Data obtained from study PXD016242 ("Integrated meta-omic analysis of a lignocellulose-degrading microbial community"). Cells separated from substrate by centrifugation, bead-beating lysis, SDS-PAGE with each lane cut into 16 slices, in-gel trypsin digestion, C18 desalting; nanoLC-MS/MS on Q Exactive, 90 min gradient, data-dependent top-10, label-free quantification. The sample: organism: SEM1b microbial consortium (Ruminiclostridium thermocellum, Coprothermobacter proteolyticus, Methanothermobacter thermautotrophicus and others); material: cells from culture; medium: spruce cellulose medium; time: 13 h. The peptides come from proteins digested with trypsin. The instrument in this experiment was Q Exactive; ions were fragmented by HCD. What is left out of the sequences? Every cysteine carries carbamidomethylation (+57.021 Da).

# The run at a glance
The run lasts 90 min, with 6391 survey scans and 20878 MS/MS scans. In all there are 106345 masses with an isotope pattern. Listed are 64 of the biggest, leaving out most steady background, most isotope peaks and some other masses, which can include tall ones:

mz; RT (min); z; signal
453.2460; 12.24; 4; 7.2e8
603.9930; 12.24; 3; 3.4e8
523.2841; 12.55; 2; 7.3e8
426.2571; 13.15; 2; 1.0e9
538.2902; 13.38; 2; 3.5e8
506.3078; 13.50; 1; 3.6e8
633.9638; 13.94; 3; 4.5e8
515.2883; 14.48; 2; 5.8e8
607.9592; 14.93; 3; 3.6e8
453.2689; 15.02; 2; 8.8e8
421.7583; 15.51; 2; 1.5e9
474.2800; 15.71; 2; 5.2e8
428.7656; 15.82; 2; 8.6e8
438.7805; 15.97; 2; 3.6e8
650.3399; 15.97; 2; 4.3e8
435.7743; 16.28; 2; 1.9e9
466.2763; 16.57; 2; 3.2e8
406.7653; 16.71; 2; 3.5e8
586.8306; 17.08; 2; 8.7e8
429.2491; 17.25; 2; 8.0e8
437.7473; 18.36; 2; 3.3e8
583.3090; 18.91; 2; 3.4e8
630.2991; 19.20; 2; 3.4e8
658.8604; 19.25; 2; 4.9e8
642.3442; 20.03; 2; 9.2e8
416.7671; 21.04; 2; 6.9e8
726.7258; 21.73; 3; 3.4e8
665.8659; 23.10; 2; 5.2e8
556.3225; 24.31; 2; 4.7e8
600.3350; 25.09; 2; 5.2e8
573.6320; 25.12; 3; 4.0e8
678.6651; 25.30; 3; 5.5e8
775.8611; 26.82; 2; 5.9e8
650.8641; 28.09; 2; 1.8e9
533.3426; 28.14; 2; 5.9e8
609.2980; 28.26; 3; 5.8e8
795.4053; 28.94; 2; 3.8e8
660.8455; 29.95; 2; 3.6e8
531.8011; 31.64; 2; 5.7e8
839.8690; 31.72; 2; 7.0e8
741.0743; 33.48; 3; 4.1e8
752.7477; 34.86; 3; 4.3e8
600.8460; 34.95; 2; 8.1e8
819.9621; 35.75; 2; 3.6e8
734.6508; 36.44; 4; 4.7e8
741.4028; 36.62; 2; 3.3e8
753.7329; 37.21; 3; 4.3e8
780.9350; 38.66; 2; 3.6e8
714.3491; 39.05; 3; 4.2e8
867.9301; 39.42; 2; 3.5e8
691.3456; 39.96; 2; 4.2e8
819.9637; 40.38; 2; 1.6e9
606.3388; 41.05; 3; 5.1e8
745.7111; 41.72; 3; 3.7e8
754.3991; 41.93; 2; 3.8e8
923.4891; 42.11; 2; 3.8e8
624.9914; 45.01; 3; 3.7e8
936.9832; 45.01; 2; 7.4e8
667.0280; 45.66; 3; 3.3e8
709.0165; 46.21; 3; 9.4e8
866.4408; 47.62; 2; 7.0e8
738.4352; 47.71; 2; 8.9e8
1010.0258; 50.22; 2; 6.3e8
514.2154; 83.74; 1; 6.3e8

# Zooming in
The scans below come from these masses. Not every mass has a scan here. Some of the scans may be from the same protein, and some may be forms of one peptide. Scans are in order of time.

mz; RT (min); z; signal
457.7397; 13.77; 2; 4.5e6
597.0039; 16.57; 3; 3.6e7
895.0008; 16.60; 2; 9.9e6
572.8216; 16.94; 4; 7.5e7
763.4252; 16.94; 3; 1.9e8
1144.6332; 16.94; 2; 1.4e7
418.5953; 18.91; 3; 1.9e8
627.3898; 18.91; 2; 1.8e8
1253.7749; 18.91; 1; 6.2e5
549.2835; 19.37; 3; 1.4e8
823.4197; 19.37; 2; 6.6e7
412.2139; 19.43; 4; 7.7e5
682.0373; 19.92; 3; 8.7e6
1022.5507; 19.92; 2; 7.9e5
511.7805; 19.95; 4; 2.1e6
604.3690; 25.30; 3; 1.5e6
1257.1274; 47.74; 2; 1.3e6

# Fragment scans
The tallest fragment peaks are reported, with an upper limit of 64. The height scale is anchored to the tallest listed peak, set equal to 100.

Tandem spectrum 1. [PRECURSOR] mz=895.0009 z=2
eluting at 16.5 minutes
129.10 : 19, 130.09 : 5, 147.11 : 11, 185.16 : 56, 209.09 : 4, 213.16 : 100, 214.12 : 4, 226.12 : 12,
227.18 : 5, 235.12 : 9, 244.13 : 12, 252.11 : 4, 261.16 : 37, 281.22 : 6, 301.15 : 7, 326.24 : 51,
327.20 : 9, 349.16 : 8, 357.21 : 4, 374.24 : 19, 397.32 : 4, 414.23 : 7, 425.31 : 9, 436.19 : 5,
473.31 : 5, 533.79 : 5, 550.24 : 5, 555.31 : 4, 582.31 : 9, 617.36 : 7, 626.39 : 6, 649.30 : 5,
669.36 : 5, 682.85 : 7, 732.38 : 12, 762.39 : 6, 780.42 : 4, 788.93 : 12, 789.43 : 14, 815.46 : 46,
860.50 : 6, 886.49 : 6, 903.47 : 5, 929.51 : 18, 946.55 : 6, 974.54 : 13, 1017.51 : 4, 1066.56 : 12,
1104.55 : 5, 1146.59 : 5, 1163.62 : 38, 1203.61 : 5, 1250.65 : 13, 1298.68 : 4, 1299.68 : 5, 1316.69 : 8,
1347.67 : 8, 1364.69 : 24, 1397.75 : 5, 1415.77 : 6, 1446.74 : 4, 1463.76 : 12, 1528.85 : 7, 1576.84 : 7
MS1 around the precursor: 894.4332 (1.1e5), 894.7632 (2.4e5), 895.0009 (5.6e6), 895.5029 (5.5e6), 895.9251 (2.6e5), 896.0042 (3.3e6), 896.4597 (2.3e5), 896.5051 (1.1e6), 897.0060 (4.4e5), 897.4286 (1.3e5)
What it could be:
  VIIVNSPHNPTGSVLNK (0.99)
From: Aminotransferase (COPRO5265_1194, B5Y9Q5, Coprothermobacter proteolyticus)
Fragment matches: y1-H2O (129.10), y1-NH3 (130.09), y1 (147.11), a2 (185.16), b2 (213.16), internal-VN (214.12), internal-II (227.18), internal-PH (235.12), y2-NH3 (244.13), internal-HN (252.11), y2 (261.16), internal-VNS (301.15), b3 (326.24), internal-IVN (327.20), internal-PHN (349.16), y3-NH3 (357.21), y3 (374.24), a4 (397.32), internal-IVNS (414.23), b4 (425.31), internal-NSPH (436.19), y4 (473.31), y10++ (533.79), internal-PTGSVL (555.31), y11++ (582.31), y6 (617.36), b6 (626.39), y13++ (682.85), y14++ (732.38), y15-NH3++ (780.42), y15++ (788.93), y15++ 13C (789.43), y8 (815.46), b8 (860.50), parent-NH3++ (886.49), y9 (929.51), a9 (946.55), b9 (974.54), y10 (1066.56), y11-NH3 (1146.59), y11 (1163.62), y12 (1250.65), b13-H2O (1298.68), b13-H2O 13C (1299.68), b13 (1316.69), y13-NH3 (1347.67), y13 (1364.69), b14-H2O (1397.75), b14 (1415.77), y14-NH3 (1446.74), y14 (1463.76), b15 (1528.85), y15 (1576.84)

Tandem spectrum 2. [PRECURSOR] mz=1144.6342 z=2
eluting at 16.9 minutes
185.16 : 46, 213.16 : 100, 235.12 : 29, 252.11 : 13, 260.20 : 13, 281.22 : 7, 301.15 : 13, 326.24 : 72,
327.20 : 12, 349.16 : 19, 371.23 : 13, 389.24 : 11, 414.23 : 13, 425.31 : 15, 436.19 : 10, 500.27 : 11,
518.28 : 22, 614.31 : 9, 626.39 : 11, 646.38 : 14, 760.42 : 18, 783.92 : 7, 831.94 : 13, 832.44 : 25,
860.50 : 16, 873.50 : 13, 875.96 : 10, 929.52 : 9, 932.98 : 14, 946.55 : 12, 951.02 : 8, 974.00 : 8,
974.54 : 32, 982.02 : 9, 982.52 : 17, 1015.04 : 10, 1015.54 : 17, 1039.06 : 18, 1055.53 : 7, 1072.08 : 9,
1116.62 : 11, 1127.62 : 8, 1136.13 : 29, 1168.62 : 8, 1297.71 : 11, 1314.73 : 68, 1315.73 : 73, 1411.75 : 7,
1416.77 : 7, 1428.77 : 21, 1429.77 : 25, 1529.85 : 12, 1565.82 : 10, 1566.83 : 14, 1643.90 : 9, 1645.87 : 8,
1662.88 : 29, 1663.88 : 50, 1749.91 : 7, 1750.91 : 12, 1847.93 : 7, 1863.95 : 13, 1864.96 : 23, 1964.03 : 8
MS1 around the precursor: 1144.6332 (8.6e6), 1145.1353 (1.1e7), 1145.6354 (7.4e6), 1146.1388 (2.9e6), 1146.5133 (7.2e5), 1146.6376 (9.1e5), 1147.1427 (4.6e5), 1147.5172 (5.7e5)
Against scan 1, the neutral mass is about 499.27 Da heavier. Recurring here: scan 1's b2, b3, b4, b6, b8 and b9. Shifted by that mass: scan 1's y1 to 646.38 (y5 here), y2 to 760.42 (y6 here), y3 to 873.50 (y7 here), y6 to 1116.62 (y10 here), y8 to 1314.73 (y12 here).
What it could be:
  VIIVNSPHNPTGSVLNKEELK (0.99)
From: Aminotransferase (COPRO5265_1194, B5Y9Q5, Coprothermobacter proteolyticus)
Fragment matches: a2 (185.16), b2 (213.16), internal-PH (235.12), internal-HN (252.11), y2 (260.20), internal-VNS (301.15), b3 (326.24), internal-IVN (327.20), internal-PHN (349.16), y3-H2O (371.23), y3 (389.24), internal-IVNS (414.23), b4 (425.31), internal-NSPH (436.19), y4-H2O (500.27), y4 (518.28), b6 (626.39), y5 (646.38), y6 (760.42), y15++ (831.94), y15++ 13C (832.44), b8 (860.50), y7 (873.50), a9 (946.55), b9 (974.54), y18++ (982.02), y18++ 13C (982.52), b19++ (1015.04), b19++ 13C (1015.54), y10 (1116.62), parent-NH3++ (1136.13), y12 (1314.73), y12 13C (1315.73), y13-NH3 (1411.75), y13 (1428.77), y13 13C (1429.77), y14 (1565.82), y14 13C (1566.83), y15-NH3 (1645.87), y15 (1662.88), y15 13C (1663.88), y16 (1749.91), y16 13C (1750.91), y17 (1863.95), y17 13C (1864.96)

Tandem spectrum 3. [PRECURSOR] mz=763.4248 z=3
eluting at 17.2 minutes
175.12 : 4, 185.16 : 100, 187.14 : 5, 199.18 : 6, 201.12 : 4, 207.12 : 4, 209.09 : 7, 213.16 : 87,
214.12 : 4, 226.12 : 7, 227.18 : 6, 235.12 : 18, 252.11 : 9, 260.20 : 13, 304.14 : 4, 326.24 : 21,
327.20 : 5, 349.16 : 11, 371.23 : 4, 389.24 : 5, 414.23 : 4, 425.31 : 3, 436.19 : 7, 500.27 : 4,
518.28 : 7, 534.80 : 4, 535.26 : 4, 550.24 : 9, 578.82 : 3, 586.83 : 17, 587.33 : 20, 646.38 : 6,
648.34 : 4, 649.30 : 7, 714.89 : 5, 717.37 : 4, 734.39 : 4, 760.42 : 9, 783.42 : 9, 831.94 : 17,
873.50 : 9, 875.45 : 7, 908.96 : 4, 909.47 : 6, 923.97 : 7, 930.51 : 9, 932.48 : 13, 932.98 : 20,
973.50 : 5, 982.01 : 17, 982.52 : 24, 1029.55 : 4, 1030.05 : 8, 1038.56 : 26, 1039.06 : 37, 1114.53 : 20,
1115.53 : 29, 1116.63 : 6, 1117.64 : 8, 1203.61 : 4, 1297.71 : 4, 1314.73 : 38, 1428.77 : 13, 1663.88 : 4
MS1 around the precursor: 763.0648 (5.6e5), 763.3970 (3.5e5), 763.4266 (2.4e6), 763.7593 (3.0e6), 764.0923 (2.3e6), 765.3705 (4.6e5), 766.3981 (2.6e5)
Same neutral mass as scan 2, at another charge and at about the same time. Shared peaks include that scan's y5, y6, y7, y10, y12, y13, y15++ and y18++.
What it could be:
  VIIVNSPHNPTGSVLNKEELK (0.99)
From: Aminotransferase (COPRO5265_1194, B5Y9Q5, Coprothermobacter proteolyticus)
Fragment matches: a2 (185.16), internal-II-CO (199.18), internal-PH-CO (207.12), b2 (213.16), internal-VN (214.12), internal-II (227.18), internal-PH (235.12), internal-HN (252.11), y2 (260.20), b3 (326.24), internal-IVN (327.20), internal-PHN (349.16), y3-H2O (371.23), y3 (389.24), internal-IVNS (414.23), b4 (425.31), internal-NSPH (436.19), y4-H2O (500.27), y4 (518.28), b11++ (586.83), b11++ 13C (587.33), y5 (646.38), y13++ (714.89), y6 (760.42), y14++ (783.42), y15++ (831.94), y7 (873.50), y16++ (875.45), y17-NH3++ (923.97), y17++ (932.48), y17++ 13C (932.98), y18-NH3++ (973.50), y18++ (982.01), y18++ 13C (982.52), y19-H2O++ (1029.55), y19-NH3++ (1030.05), y19++ (1038.56), y19++ 13C (1039.06), y10 (1116.63), y10 13C (1117.64), y12-NH3 (1297.71), y12 (1314.73), y13 (1428.77)

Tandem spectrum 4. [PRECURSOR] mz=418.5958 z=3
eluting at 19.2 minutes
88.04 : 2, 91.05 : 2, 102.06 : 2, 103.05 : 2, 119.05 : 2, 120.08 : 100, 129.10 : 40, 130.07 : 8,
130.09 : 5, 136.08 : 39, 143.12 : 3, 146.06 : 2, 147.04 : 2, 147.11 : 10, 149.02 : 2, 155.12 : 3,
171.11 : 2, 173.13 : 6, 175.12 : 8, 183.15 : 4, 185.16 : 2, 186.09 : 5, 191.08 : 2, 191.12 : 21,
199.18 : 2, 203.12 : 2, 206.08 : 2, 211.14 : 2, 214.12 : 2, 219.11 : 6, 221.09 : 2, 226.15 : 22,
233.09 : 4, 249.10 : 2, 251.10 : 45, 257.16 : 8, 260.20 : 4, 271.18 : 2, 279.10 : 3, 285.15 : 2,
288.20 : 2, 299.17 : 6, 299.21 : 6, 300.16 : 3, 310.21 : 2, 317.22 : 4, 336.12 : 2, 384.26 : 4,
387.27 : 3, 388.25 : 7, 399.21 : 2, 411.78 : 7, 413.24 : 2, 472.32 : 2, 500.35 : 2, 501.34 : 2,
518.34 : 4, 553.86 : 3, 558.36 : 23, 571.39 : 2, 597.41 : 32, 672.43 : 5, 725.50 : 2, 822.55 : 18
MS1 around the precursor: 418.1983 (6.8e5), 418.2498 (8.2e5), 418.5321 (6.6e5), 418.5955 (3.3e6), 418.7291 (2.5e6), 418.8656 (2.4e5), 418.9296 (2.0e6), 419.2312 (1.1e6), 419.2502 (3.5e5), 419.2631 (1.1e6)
What it could be:
  FAGGVPKPIVLR (0.99)
From: Aminotransferase (COPRO5265_1194, B5Y9Q5, Coprothermobacter proteolyticus)
Fragment matches: immonium F (120.08), y1 (175.12), internal-PI-CO (183.15), internal-AGG (186.09), a2 (191.12), internal-PI (211.14), internal-GGV (214.12), b2 (219.11), internal-PK (226.15), y2-NH3 (271.18), internal-AGGV (285.15), y2 (288.20), y5++ (299.21), internal-PIV (310.21), y3 (387.27), y7++ (411.78), y4 (500.35), y10++ (518.34), y11++ (553.86), y5 (597.41), y6 (725.50), y7 (822.55)

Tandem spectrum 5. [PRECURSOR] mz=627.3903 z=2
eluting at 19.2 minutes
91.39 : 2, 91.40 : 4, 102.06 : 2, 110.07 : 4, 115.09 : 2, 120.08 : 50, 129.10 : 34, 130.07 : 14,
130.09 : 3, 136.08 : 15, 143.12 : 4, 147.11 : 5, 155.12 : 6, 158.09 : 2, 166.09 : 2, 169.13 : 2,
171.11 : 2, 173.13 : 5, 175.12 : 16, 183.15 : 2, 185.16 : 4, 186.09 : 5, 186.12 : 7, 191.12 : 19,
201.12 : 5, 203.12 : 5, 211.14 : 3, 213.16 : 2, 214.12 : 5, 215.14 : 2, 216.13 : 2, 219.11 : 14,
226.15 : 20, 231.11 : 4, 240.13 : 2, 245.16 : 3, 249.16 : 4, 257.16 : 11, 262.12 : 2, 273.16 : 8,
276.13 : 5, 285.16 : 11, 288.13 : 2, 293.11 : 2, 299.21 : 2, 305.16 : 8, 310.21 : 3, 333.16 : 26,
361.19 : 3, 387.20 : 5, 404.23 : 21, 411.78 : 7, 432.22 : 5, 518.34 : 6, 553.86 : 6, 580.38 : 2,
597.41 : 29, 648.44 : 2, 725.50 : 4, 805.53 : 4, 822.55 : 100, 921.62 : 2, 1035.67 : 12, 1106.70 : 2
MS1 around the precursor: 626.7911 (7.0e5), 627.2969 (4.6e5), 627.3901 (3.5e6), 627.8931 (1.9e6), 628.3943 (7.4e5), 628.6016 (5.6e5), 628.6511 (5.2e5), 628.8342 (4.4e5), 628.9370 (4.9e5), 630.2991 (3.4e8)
Same neutral mass as scan 4, in a different charge state and at about the same time. The peaks in common include scan 4's b2, y1, y5, y6, y7, y7++, y10++ and y11++.
What it could be:
  FAGGVPKPIVLR (0.99)
From: Aminotransferase (COPRO5265_1194, B5Y9Q5, Coprothermobacter proteolyticus)
Fragment matches: immonium F (120.08), y1-NH3 (158.09), y1 (175.12), internal-PI-CO (183.15), internal-IV-CO (185.16), internal-AGG (186.09), a2 (191.12), internal-PI (211.14), internal-IV (213.16), internal-GGV (214.12), b2 (219.11), internal-PK (226.15), b3 (276.13), internal-AGGV (285.16), a4 (305.16), internal-PIV (310.21), b4 (333.16), a5 (404.23), y7++ (411.78), b5 (432.22), y10++ (518.34), y11++ (553.86), y5-NH3 (580.38), y5 (597.41), internal-PKPIVL (648.44), y6 (725.50), y7-NH3 (805.53), y7 (822.55), y8 (921.62), y10 (1035.67), y11 (1106.70)

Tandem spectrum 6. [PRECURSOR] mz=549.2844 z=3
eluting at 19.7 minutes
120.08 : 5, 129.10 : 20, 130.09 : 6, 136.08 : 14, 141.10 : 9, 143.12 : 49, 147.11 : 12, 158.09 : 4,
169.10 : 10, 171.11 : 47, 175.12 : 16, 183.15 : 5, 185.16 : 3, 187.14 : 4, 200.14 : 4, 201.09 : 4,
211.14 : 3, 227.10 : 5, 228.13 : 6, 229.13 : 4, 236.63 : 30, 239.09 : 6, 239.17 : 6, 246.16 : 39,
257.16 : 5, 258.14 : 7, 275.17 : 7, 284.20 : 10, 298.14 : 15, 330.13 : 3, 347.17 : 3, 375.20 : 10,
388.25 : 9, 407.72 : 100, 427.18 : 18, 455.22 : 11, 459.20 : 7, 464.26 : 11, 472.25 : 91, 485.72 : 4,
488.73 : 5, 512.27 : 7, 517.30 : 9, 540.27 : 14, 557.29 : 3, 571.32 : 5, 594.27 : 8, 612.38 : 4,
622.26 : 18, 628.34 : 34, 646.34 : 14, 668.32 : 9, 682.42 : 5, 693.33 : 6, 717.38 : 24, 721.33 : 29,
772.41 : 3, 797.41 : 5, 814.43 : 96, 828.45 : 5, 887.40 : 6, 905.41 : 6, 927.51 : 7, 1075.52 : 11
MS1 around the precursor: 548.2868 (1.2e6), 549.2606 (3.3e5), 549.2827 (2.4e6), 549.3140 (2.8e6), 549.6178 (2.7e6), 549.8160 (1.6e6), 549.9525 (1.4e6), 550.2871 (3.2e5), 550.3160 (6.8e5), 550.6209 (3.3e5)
What it could be:
  GYTHYVPSLGVPEAR (0.99)
From: Aminotransferase (COPRO5265_1194, B5Y9Q5, Coprothermobacter proteolyticus)
Fragment matches: immonium Y (136.08), y1-NH3 (158.09), y1 (175.12), y2-NH3 (229.13), y4++ (236.63), y2 (246.16), internal-SLG (258.14), internal-PEA (298.14), y3 (375.20), y4-NH3 (455.22), b4 (459.20), y4 (472.25), y5 (571.32), a5 (594.27), b5 (622.26), y6 (628.34), a6 (693.33), b6 (721.33), y8 (828.45), b8-H2O (887.40), b8 (905.41), b10 (1075.52)

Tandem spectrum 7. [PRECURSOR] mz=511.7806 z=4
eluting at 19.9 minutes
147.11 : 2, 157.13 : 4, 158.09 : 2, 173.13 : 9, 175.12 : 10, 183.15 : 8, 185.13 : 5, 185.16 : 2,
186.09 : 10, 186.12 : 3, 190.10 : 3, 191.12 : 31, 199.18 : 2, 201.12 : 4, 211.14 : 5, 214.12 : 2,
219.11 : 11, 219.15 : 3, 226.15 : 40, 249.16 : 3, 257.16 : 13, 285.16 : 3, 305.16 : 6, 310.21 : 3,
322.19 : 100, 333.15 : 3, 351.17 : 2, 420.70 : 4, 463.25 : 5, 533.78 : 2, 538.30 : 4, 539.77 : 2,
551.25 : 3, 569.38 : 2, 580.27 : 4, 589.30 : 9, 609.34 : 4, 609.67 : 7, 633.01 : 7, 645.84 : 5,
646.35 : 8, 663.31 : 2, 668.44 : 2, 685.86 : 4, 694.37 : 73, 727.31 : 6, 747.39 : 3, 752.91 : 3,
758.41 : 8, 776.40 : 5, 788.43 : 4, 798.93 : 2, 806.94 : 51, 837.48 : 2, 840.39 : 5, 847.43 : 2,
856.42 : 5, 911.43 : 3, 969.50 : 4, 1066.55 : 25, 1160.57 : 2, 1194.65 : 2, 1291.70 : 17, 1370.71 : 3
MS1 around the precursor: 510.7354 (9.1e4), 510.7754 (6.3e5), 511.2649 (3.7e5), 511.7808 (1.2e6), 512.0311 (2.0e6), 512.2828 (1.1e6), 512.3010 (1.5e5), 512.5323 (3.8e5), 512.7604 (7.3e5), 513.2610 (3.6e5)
Compared with scan 5, this peptide measures about 790.33 Da heavier. Shared peaks include that scan's b2, b4 and y1. Shifted by that mass, divided by the ion's charge: that scan's y7++ to 806.94 (y13++ here).
What it could be:
  FAGGVPKPIVLREENN(deam)FR (0.98)
From: Aminotransferase (COPRO5265_1194, B5Y9Q5, Coprothermobacter proteolyticus)
Fragment matches: y1-NH3 (158.09), y1 (175.12), internal-PI-CO (183.15), internal-AGG (186.09), a2 (191.12), internal-PI (211.14), internal-GGV (214.12), b2 (219.11), internal-PK (226.15), internal-AGGV (285.16), y2-NH3 (305.16), internal-PIV (310.21), y2 (322.19), b4 (333.15), y11+++ (463.25), y13+++ (538.30), y8++ (539.77), y4 (551.25), y9++ (589.30), y16+++ (609.34), y16+++ 13C (609.67), y17+++ (633.01), y10++ (645.84), y10++ 13C (646.35), y11-NH3++ (685.86), y11++ (694.37), y12++ (758.41), y13++ (806.94), y9-NH3 (1160.57), y11-NH3 (1370.71)

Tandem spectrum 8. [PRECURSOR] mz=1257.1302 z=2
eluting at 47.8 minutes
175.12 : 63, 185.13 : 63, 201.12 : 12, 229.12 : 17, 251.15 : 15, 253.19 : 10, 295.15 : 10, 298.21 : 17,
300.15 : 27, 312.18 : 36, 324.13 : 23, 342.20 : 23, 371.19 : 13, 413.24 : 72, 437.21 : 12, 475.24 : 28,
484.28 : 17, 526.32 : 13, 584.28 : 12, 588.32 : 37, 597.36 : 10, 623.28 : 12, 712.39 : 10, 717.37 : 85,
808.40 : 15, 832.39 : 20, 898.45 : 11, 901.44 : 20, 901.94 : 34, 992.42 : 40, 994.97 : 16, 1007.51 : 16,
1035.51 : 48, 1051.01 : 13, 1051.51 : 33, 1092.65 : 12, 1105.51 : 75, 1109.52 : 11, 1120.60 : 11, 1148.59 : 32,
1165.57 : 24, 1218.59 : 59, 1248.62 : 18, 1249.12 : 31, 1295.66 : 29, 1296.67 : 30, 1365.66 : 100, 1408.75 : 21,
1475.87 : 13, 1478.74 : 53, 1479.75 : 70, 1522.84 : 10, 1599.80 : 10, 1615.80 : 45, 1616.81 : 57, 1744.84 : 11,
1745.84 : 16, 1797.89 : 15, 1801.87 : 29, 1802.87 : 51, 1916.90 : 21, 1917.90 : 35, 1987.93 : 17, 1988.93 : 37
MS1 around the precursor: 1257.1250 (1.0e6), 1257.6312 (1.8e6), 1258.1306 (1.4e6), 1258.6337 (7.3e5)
What it could be:
  AILDLADGEHLFILCDELYHR (0.99)
From: Aminotransferase (COPRO5265_1194, B5Y9Q5, Coprothermobacter proteolyticus)
Fragment matches: y1 (175.12), b2 (185.13), internal-LD-CO (201.12), internal-LD (229.12), internal-HL (251.15), y2-NH3 (295.15), b3 (298.21), internal-DLA (300.15), y2 (312.18), internal-GEH (324.13), internal-ILD (342.20), b4 (413.24), internal-GEHL (437.21), y3 (475.24), b5 (526.32), y4 (588.32), b6 (597.36), b7 (712.39), y5 (717.37), y12++ (808.40), y6 (832.39), b9 (898.45), y14++ (901.44), y14++ 13C (901.94), y7 (992.42), a10 (1007.51), b10 (1035.51), y17++ (1051.01), y8 (1105.51), a11 (1120.60), b11 (1148.59), y9 (1218.59), parent-NH3++ (1248.62), parent-NH3++ 13C (1249.12), b12 (1295.66), b12 13C (1296.67), y10 (1365.66), b13 (1408.75), y11 (1478.74), y11 13C (1479.75), y12 (1615.80), y12 13C (1616.81), y13 (1744.84), y13 13C (1745.84), y14 (1801.87), y14 13C (1802.87), y15 (1916.90), y15 13C (1917.90), y16 (1987.93), y16 13C (1988.93)

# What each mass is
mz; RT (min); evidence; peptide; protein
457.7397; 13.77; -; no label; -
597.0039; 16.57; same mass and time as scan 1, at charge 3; VIIVNSPHNPTGSVLNK; Aminotransferase (B5Y9Q5)
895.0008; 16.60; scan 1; VIIVNSPHNPTGSVLNK; Aminotransferase (B5Y9Q5)
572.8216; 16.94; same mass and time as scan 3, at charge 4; VIIVNSPHNPTGSVLNKEELK; Aminotransferase (B5Y9Q5)
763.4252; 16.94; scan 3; VIIVNSPHNPTGSVLNKEELK; Aminotransferase (B5Y9Q5)
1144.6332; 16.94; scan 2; VIIVNSPHNPTGSVLNKEELK; Aminotransferase (B5Y9Q5)
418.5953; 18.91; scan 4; FAGGVPKPIVLR; Aminotransferase (B5Y9Q5)
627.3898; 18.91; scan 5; FAGGVPKPIVLR; Aminotransferase (B5Y9Q5)
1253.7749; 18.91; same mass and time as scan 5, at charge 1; FAGGVPKPIVLR; Aminotransferase (B5Y9Q5)
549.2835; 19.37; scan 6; GYTHYVPSLGVPEAR; Aminotransferase (B5Y9Q5)
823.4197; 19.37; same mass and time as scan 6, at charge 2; GYTHYVPSLGVPEAR; Aminotransferase (B5Y9Q5)
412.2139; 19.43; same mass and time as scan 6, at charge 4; GYTHYVPSLGVPEAR; Aminotransferase (B5Y9Q5)
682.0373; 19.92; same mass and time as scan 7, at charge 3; FAGGVPKPIVLREENN(deam)FR; Aminotransferase (B5Y9Q5)
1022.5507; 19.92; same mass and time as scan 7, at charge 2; FAGGVPKPIVLREENN(deam)FR; Aminotransferase (B5Y9Q5)
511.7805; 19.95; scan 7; FAGGVPKPIVLREENN(deam)FR; Aminotransferase (B5Y9Q5)
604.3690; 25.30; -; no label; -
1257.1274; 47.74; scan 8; AILDLADGEHLFILCDELYHR; Aminotransferase (B5Y9Q5)

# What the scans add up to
- Scans 1, 2, 3, 4, 5, 6, 7 and 8: 6 peptides of Aminotransferase (COPRO5265_1194, B5Y9Q5, Coprothermobacter proteolyticus). These scans cover residues 60-74, 134-151 and 167-208 of its 391 residues.